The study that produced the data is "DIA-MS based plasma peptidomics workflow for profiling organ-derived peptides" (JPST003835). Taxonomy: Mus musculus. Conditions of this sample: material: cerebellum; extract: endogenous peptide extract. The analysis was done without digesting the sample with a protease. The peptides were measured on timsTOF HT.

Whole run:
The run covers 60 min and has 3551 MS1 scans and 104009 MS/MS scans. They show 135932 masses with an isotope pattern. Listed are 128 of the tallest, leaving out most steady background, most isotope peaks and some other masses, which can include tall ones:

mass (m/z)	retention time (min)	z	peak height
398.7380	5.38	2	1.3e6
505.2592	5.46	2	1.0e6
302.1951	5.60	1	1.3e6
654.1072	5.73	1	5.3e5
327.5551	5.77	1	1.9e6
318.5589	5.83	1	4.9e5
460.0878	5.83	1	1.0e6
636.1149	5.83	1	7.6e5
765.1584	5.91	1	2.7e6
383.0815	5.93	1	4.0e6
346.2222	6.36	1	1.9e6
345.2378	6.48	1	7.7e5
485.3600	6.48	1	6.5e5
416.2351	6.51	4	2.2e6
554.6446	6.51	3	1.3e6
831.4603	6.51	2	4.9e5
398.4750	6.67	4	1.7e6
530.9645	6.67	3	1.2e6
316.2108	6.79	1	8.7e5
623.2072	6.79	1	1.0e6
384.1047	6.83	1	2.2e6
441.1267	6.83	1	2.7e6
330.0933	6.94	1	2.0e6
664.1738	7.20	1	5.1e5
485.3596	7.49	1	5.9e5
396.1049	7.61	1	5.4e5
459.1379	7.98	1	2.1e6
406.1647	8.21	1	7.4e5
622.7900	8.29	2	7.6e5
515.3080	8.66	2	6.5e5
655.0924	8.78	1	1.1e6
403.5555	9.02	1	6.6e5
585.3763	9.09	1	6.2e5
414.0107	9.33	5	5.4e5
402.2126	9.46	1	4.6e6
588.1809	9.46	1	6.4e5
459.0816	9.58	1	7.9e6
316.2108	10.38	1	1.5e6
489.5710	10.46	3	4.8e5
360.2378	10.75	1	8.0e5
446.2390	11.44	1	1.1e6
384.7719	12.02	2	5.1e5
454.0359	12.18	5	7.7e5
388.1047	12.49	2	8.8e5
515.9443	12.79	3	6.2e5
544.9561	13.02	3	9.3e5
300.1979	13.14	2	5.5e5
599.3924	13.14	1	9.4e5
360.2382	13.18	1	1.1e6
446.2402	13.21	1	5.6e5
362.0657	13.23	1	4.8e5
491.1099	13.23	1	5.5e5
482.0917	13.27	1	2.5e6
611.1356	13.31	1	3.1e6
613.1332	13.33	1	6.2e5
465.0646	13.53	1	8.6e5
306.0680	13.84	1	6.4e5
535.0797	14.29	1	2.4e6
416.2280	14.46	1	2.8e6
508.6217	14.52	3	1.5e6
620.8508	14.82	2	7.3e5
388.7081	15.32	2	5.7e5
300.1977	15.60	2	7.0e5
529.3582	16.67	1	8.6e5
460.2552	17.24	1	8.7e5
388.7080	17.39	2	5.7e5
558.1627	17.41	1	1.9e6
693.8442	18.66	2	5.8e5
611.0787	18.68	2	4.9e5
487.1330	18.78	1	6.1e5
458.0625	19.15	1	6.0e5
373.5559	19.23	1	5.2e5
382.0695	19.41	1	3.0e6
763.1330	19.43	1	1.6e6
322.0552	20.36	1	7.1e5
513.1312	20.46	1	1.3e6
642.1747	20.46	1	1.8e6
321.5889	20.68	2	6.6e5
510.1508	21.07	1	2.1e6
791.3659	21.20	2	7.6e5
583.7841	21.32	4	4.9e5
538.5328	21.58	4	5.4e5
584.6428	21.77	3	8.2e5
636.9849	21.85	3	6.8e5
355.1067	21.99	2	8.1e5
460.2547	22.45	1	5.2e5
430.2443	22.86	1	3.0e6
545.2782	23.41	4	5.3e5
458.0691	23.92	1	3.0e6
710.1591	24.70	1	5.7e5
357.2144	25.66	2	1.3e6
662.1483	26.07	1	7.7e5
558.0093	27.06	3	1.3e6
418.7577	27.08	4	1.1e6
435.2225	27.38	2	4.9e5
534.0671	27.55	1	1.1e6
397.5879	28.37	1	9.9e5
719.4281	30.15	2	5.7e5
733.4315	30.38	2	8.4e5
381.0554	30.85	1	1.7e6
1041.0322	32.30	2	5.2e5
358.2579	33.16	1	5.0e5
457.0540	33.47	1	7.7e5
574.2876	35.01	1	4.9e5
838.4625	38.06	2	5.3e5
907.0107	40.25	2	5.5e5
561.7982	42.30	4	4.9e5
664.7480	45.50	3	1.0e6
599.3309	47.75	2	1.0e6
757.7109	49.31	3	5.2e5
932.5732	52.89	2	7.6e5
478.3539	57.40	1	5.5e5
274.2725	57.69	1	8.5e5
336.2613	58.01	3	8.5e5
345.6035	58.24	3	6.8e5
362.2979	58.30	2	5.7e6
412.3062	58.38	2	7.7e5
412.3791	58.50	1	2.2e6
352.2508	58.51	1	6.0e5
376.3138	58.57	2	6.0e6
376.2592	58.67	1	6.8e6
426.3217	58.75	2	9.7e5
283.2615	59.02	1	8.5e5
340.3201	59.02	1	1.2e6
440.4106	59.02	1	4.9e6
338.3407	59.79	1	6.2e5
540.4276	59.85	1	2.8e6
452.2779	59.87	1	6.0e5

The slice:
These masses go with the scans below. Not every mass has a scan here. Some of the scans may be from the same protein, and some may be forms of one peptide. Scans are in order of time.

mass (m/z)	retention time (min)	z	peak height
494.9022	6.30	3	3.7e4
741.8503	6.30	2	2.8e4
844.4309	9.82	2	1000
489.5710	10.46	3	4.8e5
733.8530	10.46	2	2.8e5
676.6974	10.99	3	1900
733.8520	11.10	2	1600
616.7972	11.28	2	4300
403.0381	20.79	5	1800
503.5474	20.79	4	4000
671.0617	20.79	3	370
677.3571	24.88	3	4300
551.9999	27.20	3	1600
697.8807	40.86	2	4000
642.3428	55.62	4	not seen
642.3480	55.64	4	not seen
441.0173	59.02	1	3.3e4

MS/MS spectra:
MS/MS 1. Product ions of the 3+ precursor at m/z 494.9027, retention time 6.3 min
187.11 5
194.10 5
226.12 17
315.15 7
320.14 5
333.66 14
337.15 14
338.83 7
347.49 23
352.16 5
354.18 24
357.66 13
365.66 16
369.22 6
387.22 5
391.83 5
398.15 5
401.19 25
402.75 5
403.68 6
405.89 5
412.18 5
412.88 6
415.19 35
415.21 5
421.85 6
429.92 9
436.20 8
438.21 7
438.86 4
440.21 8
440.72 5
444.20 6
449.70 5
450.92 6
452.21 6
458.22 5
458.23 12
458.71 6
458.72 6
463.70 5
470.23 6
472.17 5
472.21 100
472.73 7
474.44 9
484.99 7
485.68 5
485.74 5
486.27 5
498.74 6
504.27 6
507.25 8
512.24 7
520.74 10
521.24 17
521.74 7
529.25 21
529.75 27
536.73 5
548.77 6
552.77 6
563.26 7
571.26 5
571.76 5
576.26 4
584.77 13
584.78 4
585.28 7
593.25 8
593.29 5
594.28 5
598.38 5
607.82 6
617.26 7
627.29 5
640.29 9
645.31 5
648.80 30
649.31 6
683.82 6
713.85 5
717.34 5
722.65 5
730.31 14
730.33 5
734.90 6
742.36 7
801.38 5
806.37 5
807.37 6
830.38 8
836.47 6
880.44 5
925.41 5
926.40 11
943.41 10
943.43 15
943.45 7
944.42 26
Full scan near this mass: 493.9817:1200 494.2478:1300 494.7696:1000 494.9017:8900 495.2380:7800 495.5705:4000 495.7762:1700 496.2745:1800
Peak labels:
187.11,y2
576.26,y10 2+
730.31,b6
365.66,b6 2+
415.19,b7 2+
943.43,b8
472.21,b8 2+
520.74,b9 2+
584.77,b10 2+
648.80,b11 2+
925.41,b8-H2O
926.40,b8-NH3
463.70,b8-NH3 2+
640.29,b11-NH3 2+
354.18,int(PQQ)
593.25,int(PPHM(ox)N)
Candidates, best first:
  HPPHM(ox)NVNPQQPA (98%)
Source protein: Inositol 1,4,5-trisphosphate-gated calcium channel ITPR1 (Itpr1, P11881)

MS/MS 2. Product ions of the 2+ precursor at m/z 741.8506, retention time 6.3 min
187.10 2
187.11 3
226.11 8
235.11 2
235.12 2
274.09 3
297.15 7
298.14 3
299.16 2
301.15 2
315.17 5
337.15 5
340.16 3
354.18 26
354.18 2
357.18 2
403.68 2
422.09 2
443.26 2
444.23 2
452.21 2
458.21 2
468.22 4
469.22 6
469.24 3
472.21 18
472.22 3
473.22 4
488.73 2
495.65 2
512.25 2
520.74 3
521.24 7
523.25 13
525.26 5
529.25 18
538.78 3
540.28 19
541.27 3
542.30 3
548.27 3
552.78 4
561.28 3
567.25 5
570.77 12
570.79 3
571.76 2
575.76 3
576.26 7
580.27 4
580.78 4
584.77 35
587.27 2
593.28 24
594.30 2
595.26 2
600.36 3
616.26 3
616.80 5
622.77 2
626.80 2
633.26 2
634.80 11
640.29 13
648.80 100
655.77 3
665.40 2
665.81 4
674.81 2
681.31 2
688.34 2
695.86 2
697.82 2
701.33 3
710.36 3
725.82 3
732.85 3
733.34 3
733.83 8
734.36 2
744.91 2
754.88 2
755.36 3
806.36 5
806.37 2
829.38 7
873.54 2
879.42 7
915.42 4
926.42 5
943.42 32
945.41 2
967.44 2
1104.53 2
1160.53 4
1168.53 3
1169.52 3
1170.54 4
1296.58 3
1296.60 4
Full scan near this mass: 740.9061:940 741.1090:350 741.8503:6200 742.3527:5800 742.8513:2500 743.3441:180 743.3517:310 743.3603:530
Same neutral mass as scan 1, at another charge and at about the same time. Shared peaks include that scan's b8, b8 2+, b9 2+, b10 2+, b11 2+, y2 and y10 2+.
Peak labels:
187.11,y2
315.17,y3
540.28,y5
576.26,y10 2+
235.12,b2
469.22,b4
616.26,b5
829.38,b7
943.42,b8
472.21,b8 2+
520.74,b9 2+
1168.53,b10
584.77,b10 2+
1296.60,b11
648.80,b11 2+
298.14,y3-NH3
523.25,y5-NH3
879.42,b8-CH4SO
1104.53,b10-CH4SO
575.76,b10-H2O 2+
640.29,b11-NH3 2+
915.42,a8
732.85,prec-H2O 2+
733.34,prec-NH3 2+
340.16,int(NPQ)
354.18,int(PQQ)
468.22,int(NPQQ)
595.26,int(PHM(ox)NV)
1169.52,b10 isotope
Candidates, best first:
  HPPHM(ox)NVNPQQPA (99%)
Source protein: Inositol 1,4,5-trisphosphate-gated calcium channel ITPR1 (Itpr1, P11881)

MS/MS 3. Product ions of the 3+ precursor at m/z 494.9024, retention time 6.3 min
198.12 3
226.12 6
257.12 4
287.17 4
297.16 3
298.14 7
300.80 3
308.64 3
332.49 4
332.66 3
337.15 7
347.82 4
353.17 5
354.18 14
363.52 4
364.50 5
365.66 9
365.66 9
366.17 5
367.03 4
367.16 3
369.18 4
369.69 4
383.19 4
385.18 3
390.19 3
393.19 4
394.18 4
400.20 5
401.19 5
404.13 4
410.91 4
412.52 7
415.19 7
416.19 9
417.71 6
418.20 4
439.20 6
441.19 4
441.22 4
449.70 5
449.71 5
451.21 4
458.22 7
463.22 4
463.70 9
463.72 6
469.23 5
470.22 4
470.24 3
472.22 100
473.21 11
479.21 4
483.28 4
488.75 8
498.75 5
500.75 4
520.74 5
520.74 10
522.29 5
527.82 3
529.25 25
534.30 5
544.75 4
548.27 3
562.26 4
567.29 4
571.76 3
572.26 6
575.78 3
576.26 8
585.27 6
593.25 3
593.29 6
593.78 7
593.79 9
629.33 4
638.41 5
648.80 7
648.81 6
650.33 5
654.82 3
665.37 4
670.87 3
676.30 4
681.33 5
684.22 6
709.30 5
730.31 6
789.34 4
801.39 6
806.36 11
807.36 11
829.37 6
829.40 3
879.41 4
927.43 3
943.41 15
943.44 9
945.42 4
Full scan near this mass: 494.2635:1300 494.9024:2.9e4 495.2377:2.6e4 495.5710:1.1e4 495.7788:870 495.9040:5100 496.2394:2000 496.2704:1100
The same precursor as scan 1 and at about the same time. The peaks in common include scan 1's b6, b6 2+, b7 2+, b8, b8 2+, b9 2+, b11 2+ and y10 2+.
Peak labels:
576.26,y10 2+
469.23,b4
308.64,b5 2+
730.31,b6
365.66,b6 2+
829.37,b7
415.19,b7 2+
943.41,b8
472.22,b8 2+
520.74,b9 2+
648.80,b11 2+
298.14,y3-NH3
451.21,b4-H2O
226.12,b4-H2O 2+
879.41,b8-CH4SO
463.70,b8-NH3 2+
354.18,int(PQQ)
593.25,int(PPHM(ox)N)
709.30,int(PHM(ox)NVN)
Candidates, best first:
  HPPHM(ox)NVNPQQPA (99%)
Source protein: Inositol 1,4,5-trisphosphate-gated calcium channel ITPR1 (Itpr1, P11881)

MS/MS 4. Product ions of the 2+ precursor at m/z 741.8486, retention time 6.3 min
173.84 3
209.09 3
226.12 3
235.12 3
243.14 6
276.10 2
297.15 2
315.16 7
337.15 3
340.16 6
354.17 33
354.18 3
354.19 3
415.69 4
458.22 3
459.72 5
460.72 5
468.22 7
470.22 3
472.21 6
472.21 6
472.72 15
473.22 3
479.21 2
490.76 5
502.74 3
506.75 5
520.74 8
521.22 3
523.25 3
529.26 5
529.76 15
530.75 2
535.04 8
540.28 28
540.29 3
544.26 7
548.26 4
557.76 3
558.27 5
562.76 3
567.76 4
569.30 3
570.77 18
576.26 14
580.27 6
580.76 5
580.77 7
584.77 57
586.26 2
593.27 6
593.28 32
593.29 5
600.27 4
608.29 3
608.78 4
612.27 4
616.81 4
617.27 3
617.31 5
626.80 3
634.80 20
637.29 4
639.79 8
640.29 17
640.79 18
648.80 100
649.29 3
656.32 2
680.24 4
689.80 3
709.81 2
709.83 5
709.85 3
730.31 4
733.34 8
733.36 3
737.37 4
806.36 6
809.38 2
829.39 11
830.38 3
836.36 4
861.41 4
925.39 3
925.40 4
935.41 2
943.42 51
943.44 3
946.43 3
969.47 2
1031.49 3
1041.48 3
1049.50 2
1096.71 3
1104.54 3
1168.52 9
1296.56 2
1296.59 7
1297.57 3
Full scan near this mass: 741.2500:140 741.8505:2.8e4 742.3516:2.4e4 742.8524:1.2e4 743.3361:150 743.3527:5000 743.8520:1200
The same neutral mass as scan 3, in a different charge state and at about the same time. Recurring here: scan 3's b6, b7, b8, b8 2+, b9 2+, b11 2+ and y10 2+.
Peak labels:
315.16,y3
540.28,y5
576.26,y10 2+
730.31,b6
829.39,b7
943.42,b8
472.21,b8 2+
520.74,b9 2+
1168.52,b10
584.77,b10 2+
1296.59,b11
648.80,b11 2+
523.25,y5-NH3
637.29,y6-NH3
567.76,y10-NH3 2+
925.40,b8-H2O
1104.54,b10-CH4SO
639.79,b11-H2O 2+
640.29,b11-NH3 2+
709.85,prec-CH4SO 2+
733.34,prec-NH3 2+
340.16,int(NPQ)
354.17,int(PQQ)
468.22,int(NPQQ)
640.79,b11-NH3 2+ isotope
Candidates, best first:
  HPPHM(ox)NVNPQQPA (98%)
Source protein: Inositol 1,4,5-trisphosphate-gated calcium channel ITPR1 (Itpr1, P11881)

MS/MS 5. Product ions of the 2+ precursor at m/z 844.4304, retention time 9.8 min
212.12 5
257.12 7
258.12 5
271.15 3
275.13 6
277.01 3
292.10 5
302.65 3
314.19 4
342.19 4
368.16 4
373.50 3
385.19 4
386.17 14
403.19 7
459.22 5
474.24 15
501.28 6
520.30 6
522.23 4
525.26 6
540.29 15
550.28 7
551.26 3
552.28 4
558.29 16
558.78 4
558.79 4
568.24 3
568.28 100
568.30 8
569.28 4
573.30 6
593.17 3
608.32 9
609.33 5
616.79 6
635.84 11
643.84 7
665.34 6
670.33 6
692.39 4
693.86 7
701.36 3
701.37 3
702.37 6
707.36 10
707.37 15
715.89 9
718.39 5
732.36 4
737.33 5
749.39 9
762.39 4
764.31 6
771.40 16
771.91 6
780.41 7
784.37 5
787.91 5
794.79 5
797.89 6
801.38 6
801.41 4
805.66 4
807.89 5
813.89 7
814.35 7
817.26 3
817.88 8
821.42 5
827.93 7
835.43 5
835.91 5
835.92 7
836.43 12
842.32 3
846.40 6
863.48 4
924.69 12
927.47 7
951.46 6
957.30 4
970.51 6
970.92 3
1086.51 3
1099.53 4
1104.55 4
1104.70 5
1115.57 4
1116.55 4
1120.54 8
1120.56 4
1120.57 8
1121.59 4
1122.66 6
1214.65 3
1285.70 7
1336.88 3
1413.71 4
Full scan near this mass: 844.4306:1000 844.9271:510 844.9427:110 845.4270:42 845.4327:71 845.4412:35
Peak labels:
275.13,y2
403.19,y3
474.24,y4
573.30,y5
701.36,y6
1120.57,y10
271.15,b2
342.19,b3
568.28,b5
665.34,b6
762.39,b7
1115.57,b10
558.29,b10 2+
1413.71,b13
707.37,b13 2+
771.40,b14 2+
386.17,y3-NH3
550.28,b5-H2O
551.26,b5-NH3
314.19,a3
540.29,a5
835.43,prec-H2O 2+
835.91,prec-NH3 2+
Candidates, best first:
  NRAPEPPPQQVAQQQ (99%)
Source protein: Chromodomain-helicase-DNA-binding protein 4 (Chd4, Q6PDQ2)

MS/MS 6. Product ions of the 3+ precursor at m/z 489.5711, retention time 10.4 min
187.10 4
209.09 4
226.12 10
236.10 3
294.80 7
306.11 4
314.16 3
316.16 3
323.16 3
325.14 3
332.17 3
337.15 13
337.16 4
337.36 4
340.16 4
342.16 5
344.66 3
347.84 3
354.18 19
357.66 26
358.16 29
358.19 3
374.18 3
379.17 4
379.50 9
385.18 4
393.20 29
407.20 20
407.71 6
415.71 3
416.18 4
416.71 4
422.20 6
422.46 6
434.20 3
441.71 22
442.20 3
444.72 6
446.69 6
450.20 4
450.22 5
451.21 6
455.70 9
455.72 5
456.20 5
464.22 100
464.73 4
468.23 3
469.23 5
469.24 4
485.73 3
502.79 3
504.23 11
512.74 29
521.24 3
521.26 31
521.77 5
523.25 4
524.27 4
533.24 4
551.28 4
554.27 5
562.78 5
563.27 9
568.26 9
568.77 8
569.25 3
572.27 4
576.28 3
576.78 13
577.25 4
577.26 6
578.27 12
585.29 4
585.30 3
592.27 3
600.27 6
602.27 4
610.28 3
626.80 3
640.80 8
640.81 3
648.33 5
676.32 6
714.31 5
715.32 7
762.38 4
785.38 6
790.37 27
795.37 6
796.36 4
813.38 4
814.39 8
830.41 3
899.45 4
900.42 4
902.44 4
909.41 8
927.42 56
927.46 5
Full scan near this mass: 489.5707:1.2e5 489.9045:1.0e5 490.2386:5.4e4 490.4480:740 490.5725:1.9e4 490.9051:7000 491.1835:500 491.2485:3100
Relative to scan 4, this peptide measures about 15.99 Da lighter. Shifted by that mass, divided by the ion's charge: scan 4's b6 to 714.31, b7 to 813.38, b8 to 927.42, b8 2+ to 464.22, b9 2+ to 512.74.
Peak labels:
332.17,b3
469.23,b4
600.27,b5
714.31,b6
357.66,b6 2+
813.38,b7
407.20,b7 2+
927.42,b8
464.22,b8 2+
512.74,b9 2+
576.78,b10 2+
640.80,b11 2+
523.25,y5-NH3
314.16,b3-H2O
451.21,b4-H2O
795.37,b7-H2O
796.36,b7-NH3
909.41,b8-H2O
455.70,b8-NH3 2+
504.23,b9-NH3 2+
568.26,b10-NH3 2+
572.27,a5
785.38,a7
226.12,int(PQ)
340.16,int(NPQ)
354.18,int(PQQ)
577.25,int(PPHMN)
676.32,int(PPHMNV)
Candidates, best first:
  HPPHMNVNPQQPA (99%)
Source protein: Inositol 1,4,5-trisphosphate-gated calcium channel ITPR1 (Itpr1, P11881)

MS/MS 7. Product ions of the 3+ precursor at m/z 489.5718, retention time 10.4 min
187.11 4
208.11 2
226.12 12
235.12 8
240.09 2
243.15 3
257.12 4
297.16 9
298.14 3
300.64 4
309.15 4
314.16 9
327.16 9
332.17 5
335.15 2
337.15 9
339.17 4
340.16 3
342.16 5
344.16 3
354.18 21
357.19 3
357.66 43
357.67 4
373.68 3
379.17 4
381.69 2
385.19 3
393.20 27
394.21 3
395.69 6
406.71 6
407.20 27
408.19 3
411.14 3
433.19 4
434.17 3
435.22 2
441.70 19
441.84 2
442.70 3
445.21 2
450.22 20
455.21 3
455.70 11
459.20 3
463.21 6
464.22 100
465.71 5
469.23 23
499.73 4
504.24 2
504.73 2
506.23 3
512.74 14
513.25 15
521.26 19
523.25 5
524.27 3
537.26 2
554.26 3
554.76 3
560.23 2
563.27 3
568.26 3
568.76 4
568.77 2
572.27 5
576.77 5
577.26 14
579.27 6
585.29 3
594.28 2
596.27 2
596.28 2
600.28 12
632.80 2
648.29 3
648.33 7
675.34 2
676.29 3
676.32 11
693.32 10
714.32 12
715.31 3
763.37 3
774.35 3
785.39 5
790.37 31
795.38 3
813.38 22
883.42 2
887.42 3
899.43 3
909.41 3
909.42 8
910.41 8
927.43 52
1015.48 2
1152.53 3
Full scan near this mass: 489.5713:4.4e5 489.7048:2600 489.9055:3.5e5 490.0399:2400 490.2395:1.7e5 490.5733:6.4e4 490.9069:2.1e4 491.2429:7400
The same precursor as scan 6 and at about the same time. Recurring here: that scan's b6, b6 2+, b7, b7 2+, b8, b8 2+, b9 2+ and b10 2+.
Peak labels:
187.11,y2
568.26,y10 2+
235.12,b2
332.17,b3
469.23,b4
600.28,b5
300.64,b5 2+
714.32,b6
357.66,b6 2+
813.38,b7
407.20,b7 2+
927.43,b8
464.22,b8 2+
512.74,b9 2+
1152.53,b10
576.77,b10 2+
297.16,y3-H2O
298.14,y3-NH3
523.25,y5-NH3
314.16,b3-H2O
226.12,b4-H2O 2+
795.38,b7-H2O
909.42,b8-H2O
910.41,b8-NH3
455.21,b8-H2O 2+
455.70,b8-NH3 2+
785.39,a7
899.43,a8
257.12,int(QQ)
340.16,int(NPQ)
354.18,int(PQQ)
463.21,int(PPHM)
579.27,int(PHMNV)
676.32,int(PPHMNV)
693.32,int(PHMNVN)
513.25,b9 2+ isotope
568.76,y10 2+ isotope
Candidates, best first:
  HPPHMNVNPQQPA (99%)
Source protein: Inositol 1,4,5-trisphosphate-gated calcium channel ITPR1 (Itpr1, P11881)

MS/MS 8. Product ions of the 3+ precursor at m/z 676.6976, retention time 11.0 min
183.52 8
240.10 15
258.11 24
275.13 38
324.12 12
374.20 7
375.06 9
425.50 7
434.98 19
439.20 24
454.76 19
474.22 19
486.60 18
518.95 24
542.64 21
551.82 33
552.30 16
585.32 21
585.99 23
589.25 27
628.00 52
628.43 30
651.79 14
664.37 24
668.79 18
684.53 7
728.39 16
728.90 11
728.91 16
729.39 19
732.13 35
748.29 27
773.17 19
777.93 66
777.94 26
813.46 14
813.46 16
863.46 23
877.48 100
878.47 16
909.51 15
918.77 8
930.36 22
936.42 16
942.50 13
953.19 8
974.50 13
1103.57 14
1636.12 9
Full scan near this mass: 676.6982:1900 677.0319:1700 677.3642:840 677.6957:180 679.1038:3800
Relative to scan 5, the neutral mass is about 340.22 Da heavier. Shared peaks include scan 5's y2 and y4. Shifted by that mass, divided by the ion's charge: that scan's b13 2+ to 877.48 (b16 2+ here).
Peak labels:
275.13,y2
474.22,y4
454.76,b8 2+
551.82,b10 2+
664.37,b12 2+
728.39,b13 2+
777.93,b14 2+
813.46,b15 2+
877.48,b16 2+
258.11,y2-NH3
Candidates, best first:
  RLANRAPEPPPQQVAQQQ (90%)
Source protein: Chromodomain-helicase-DNA-binding protein 4 (Chd4, Q6PDQ2)

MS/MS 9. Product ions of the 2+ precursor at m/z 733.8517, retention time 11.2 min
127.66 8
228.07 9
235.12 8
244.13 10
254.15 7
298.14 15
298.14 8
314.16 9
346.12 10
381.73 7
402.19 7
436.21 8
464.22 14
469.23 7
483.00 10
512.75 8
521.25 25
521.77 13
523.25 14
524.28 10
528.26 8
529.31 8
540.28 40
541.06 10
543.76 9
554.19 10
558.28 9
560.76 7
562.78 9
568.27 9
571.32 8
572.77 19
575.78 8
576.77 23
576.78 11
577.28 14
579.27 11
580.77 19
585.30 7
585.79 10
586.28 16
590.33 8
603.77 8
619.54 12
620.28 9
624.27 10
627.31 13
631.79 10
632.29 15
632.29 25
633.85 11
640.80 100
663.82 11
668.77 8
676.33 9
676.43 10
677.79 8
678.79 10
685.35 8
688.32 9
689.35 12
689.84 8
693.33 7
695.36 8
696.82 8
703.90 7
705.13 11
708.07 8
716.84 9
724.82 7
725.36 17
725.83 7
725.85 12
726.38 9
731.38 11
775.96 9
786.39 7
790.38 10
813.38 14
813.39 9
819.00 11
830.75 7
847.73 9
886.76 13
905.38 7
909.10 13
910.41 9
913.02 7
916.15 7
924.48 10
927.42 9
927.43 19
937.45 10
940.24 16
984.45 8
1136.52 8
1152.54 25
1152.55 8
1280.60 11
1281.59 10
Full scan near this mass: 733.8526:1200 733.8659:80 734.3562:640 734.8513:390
Same neutral mass as scan 6, at another charge. Shared peaks include that scan's b4, b7, b8, b8 2+, b9 2+, b10 2+ and b11 2+.
Peak labels:
540.28,y5
568.27,y10 2+
235.12,b2
469.23,b4
813.38,b7
927.43,b8
464.22,b8 2+
512.75,b9 2+
1152.54,b10
576.78,b10 2+
1280.60,b11
640.80,b11 2+
298.14,y3-NH3
523.25,y5-NH3
314.16,b3-H2O
910.41,b8-NH3
631.79,b11-H2O 2+
632.29,b11-NH3 2+
676.33,int(PPHMNV)
577.28,b10 2+ isotope
Candidates, best first:
  HPPHMNVNPQQPA (99%)
Source protein: Inositol 1,4,5-trisphosphate-gated calcium channel ITPR1 (Itpr1, P11881)

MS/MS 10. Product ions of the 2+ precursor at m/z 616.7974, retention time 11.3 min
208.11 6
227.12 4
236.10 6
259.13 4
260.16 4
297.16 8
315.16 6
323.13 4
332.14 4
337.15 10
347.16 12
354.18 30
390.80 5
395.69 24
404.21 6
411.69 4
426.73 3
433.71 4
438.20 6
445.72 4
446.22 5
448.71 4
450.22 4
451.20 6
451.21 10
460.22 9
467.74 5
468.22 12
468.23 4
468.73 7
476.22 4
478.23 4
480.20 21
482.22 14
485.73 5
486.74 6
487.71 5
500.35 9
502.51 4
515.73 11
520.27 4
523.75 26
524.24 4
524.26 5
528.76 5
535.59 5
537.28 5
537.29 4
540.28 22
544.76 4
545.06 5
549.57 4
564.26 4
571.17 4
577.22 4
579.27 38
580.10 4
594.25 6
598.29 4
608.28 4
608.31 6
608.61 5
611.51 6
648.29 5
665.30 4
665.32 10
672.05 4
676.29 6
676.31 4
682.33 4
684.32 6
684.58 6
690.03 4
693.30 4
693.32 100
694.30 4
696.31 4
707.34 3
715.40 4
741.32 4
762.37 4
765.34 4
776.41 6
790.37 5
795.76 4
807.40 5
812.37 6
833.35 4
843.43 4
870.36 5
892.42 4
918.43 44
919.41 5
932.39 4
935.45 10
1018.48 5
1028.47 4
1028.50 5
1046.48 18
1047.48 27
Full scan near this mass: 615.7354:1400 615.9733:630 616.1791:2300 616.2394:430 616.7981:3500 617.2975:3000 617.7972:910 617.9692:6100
Relative to scan 9, the neutral mass is about 234.11 Da lighter. The peaks in common include scan 9's y5. Shifted by that mass, divided by the ion's charge: that scan's b7 to 579.27 (b5 here), b8 to 693.32 (b6 here), b8 2+ to 347.16 (b6 2+ here), b9 2+ to 395.69 (b7 2+ here), b10 to 918.43 (b8 here).
Peak labels:
540.28,y5
480.20,b4
579.27,b5
693.32,b6
347.16,b6 2+
790.37,b7
395.69,b7 2+
918.43,b8
1046.48,b9
523.75,b9 2+
297.16,y3-H2O
676.29,b6-NH3
451.20,b8-NH3 2+
1028.47,b9-H2O
665.32,a6
762.37,a7
608.28,prec-NH3 2+
354.18,int(PQQ)
468.22,int(NPQQ)
482.22,int(HMNV)
Candidates, best first:
  PHMNVNPQQPA (90%)
Source protein: Inositol 1,4,5-trisphosphate-gated calcium channel ITPR1 (Itpr1, P11881)

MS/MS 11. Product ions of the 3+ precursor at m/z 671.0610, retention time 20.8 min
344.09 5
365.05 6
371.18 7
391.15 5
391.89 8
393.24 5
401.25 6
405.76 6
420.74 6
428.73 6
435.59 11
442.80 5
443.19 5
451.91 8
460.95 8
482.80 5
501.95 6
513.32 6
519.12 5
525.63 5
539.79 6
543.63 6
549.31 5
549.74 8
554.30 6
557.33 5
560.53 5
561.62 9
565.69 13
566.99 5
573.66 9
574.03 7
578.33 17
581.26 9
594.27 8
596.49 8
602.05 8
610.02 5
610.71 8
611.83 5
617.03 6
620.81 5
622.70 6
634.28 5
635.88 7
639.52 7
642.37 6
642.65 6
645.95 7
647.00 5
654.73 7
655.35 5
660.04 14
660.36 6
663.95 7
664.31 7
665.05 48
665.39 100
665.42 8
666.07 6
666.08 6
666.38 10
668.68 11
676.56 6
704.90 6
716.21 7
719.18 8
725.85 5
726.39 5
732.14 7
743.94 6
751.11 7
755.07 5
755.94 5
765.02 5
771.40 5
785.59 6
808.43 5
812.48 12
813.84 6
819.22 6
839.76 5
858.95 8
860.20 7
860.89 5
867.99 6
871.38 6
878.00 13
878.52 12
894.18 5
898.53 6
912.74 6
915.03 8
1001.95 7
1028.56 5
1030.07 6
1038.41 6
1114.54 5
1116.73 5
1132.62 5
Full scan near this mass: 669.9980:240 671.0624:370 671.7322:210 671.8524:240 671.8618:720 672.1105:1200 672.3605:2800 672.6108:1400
Peak labels:
898.53,y8
578.33,y10 2+
755.94,y13 2+
812.48,y14 2+
878.00,y15 2+
557.33,b9 2+
371.18,b3-NH3
726.39,b6-NH3
915.03,b16-NH3 2+
665.05,prec-H2O 3+
665.39,prec-NH3 3+
Candidates, best first:
  QKMLKNLKEGGHRVLIF (90%)
Source protein: Chromodomain-helicase-DNA-binding protein 4 (Chd4, Q6PDQ2)

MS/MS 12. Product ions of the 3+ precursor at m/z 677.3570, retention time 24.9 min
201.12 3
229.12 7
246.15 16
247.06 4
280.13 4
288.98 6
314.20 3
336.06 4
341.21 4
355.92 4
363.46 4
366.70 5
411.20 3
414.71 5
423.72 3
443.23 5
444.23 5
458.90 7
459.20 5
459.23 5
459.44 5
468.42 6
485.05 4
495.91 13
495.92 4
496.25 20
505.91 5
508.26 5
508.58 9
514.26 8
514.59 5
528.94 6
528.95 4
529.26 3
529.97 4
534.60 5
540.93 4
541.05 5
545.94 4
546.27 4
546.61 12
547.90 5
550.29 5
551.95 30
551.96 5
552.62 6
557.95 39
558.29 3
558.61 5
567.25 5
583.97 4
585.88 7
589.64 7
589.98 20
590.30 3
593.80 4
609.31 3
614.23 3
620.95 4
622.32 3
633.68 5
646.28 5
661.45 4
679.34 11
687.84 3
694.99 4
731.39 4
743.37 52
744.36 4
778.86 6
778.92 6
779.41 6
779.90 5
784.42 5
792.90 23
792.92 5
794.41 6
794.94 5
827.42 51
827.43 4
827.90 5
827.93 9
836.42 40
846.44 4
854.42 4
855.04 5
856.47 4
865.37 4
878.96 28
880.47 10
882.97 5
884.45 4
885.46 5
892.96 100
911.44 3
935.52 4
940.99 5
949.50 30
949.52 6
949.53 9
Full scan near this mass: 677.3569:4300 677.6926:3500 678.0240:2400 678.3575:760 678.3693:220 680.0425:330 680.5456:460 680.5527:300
Peak labels:
246.15,y2
880.47,y17 2+
731.39,b6
593.80,b11 2+
622.32,b12 2+
679.34,b13 2+
743.37,b14 2+
792.90,b15 2+
836.42,b16 2+
892.96,b17 2+
949.50,b18 2+
229.12,y2-NH3
827.43,y8-NH3
884.45,y9-NH3
827.42,b7-H2O
827.90,b16-NH3 2+
940.99,b18-NH3 2+
Candidates, best first:
  RNFEALNARGGGNQVSLLN (99%)
Source protein: Chromodomain-helicase-DNA-binding protein 4 (Chd4, Q6PDQ2)

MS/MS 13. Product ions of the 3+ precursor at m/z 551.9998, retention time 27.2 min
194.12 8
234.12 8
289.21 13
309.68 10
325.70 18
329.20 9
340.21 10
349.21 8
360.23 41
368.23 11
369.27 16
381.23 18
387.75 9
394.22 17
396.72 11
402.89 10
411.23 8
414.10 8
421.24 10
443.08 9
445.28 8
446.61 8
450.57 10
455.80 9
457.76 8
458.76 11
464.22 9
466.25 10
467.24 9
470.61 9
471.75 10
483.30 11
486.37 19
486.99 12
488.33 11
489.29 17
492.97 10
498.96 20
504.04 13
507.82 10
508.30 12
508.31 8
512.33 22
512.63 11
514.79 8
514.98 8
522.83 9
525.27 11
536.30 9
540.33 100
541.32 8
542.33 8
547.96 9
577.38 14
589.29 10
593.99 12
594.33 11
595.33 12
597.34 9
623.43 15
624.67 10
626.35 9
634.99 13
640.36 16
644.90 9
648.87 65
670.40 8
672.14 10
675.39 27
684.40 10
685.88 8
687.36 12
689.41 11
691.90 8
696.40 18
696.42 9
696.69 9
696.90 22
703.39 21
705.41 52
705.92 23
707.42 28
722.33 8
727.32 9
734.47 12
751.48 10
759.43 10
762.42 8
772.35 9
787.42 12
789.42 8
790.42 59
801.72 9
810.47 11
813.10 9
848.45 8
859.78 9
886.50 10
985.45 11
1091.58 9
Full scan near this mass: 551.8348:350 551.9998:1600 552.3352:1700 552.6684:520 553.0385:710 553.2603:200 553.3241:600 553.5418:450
Peak labels:
486.37,y4
623.43,y5
751.48,y6
369.27,b3
483.30,b4
540.33,b5
703.39,b6
790.42,b7
648.87,b11 2+
705.41,b12 2+
734.47,y6-NH3
886.50,b8-NH3
640.36,b11-NH3 2+
696.40,b12-H2O 2+
696.90,b12-NH3 2+
512.33,a5
675.39,a6
394.22,int(QHK)
Candidates, best first:
  RVLNGYSLQHKLLL (99%)
Source protein: Chromodomain-helicase-DNA-binding protein 4 (Chd4, Q6PDQ2)

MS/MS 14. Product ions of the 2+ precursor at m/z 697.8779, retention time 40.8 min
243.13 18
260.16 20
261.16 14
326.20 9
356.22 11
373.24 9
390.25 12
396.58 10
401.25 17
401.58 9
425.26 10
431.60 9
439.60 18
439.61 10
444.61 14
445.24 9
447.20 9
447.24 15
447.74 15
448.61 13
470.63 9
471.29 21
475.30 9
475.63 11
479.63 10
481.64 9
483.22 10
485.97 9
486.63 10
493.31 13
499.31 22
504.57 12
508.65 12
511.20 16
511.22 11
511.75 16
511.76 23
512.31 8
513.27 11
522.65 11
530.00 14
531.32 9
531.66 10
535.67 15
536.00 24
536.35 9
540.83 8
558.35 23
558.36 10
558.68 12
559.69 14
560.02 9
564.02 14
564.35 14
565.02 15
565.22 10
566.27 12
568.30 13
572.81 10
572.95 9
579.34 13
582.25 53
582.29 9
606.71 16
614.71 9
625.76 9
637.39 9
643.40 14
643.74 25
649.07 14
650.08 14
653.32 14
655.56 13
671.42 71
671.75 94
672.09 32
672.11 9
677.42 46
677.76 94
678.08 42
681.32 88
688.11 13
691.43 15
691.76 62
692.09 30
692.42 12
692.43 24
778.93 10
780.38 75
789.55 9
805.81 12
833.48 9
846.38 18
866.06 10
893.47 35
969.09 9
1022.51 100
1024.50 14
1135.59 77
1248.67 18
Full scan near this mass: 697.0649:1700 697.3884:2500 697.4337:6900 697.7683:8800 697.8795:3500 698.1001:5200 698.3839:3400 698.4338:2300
Peak labels:
260.16,y2
373.24,y3
511.20,b5
582.25,b6
681.32,b7
780.38,b8
893.47,b9
447.24,b9 2+
1022.51,b10
511.76,b10 2+
1135.59,b11
568.30,b11 2+
1248.67,b12
243.13,y2-NH3
356.22,y3-NH3
565.22,b6-NH3
483.22,a5
653.32,a7
447.74,b9 2+ isotope
Candidates, best first:
  NMGAHAVVLELLQ (99%)
Source protein: Inositol 1,4,5-trisphosphate-gated calcium channel ITPR1 (Itpr1, P11881)

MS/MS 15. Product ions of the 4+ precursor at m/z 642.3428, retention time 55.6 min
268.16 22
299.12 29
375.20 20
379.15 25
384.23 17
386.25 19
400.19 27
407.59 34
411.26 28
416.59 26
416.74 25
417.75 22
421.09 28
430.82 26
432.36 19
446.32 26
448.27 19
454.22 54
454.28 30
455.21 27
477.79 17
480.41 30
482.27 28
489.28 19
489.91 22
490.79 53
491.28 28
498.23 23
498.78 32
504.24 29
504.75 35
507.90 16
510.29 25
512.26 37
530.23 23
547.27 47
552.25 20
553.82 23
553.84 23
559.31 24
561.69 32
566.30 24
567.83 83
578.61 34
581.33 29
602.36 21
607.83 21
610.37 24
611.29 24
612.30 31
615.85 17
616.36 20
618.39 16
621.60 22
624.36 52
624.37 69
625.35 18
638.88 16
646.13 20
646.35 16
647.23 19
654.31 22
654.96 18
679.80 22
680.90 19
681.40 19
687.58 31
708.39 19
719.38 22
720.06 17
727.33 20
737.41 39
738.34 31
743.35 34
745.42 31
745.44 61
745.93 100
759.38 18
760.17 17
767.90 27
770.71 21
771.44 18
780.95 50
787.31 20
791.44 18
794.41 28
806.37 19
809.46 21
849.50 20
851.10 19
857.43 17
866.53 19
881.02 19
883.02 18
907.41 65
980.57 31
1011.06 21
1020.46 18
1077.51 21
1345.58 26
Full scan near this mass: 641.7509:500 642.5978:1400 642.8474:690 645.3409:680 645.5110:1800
Peak labels:
547.27,y4
806.37,y6
907.41,y7
454.22,y7 2+
1077.51,y9
866.53,b7
980.57,b8
490.79,b8 2+
567.83,b10 2+
624.37,b11 2+
416.59,b11 3+
680.90,b12 2+
454.28,b12 3+
745.44,b13 2+
780.95,b14 2+
881.02,b16 2+
849.50,b7-NH3
482.27,b8-NH3 2+
559.31,b10-NH3 2+
615.85,b11-NH3 2+
581.33,int(PGILEA)
616.36,b11-NH3 2+ isotope
681.40,b12 2+ isotope
Candidates, best first:
  KHINLFLNPGILEAVTMQHIFM (90%)
Source protein: Inositol 1,4,5-trisphosphate-gated calcium channel ITPR1 (Itpr1, P11881)

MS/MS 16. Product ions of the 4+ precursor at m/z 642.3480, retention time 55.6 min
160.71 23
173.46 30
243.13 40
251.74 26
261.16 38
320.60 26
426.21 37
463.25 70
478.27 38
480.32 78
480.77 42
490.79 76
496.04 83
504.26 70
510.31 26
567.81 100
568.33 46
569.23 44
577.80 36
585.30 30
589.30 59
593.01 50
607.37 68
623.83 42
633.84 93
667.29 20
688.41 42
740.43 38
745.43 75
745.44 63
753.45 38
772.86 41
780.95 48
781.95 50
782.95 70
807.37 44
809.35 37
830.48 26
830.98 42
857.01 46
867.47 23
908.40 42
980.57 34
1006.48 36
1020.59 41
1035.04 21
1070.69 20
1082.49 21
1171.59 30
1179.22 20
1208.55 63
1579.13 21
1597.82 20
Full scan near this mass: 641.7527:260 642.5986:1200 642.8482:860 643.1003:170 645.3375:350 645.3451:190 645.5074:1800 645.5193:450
Same precursor as scan 15 and at about the same time. Shared peaks include scan 15's b8, b8 2+, b10 2+, b13 2+ and b14 2+.
Peak labels:
1006.48,y8
753.45,b6
980.57,b8
490.79,b8 2+
567.81,b10 2+
745.43,b13 2+
780.95,b14 2+
830.48,b15 2+
830.98,b15 2+ isotope
Candidates, best first:
  KHINLFLNPGILEAVTMQHIFM (90%)
Source protein: Inositol 1,4,5-trisphosphate-gated calcium channel ITPR1 (Itpr1, P11881)

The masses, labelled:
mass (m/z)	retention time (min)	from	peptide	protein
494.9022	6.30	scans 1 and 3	HPPHM(ox)NVNPQQPA	Itpr1
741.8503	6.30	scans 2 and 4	HPPHM(ox)NVNPQQPA	Itpr1
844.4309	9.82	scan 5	NRAPEPPPQQVAQQQ	Chd4
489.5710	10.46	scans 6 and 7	HPPHMNVNPQQPA	Itpr1
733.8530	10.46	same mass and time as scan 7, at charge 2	HPPHMNVNPQQPA	Itpr1
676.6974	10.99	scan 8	RLANRAPEPPPQQVAQQQ	Chd4
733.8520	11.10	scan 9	HPPHMNVNPQQPA	Itpr1
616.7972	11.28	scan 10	PHMNVNPQQPA	Itpr1
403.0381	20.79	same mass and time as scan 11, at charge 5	QKMLKNLKEGGHRVLIF	Chd4
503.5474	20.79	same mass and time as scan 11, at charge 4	QKMLKNLKEGGHRVLIF	Chd4
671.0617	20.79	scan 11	QKMLKNLKEGGHRVLIF	Chd4
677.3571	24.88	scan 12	RNFEALNARGGGNQVSLLN	Chd4
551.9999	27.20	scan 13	RVLNGYSLQHKLLL	Chd4
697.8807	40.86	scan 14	NMGAHAVVLELLQ	Itpr1
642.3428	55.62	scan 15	KHINLFLNPGILEAVTMQHIFM	Itpr1
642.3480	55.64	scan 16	KHINLFLNPGILEAVTMQHIFM	Itpr1
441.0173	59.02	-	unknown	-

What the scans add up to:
- Scans 1, 2, 3, 4, 6, 7, 9, 10, 14, 15 and 16: 4 peptides of Inositol 1,4,5-trisphosphate-gated calcium channel ITPR1 (Itpr1, P11881). These scans cover residues 1207-1219, 1257-1278 and 2737-2749 of its 2749 residues.
- Scans 5, 8, 11, 12 and 13: 5 peptides of Chromodomain-helicase-DNA-binding protein 4 (Chd4, Q6PDQ2). These scans cover residues 880-893, 985-1003, 1049-1065 and 1898-1915 of its 1915 residues.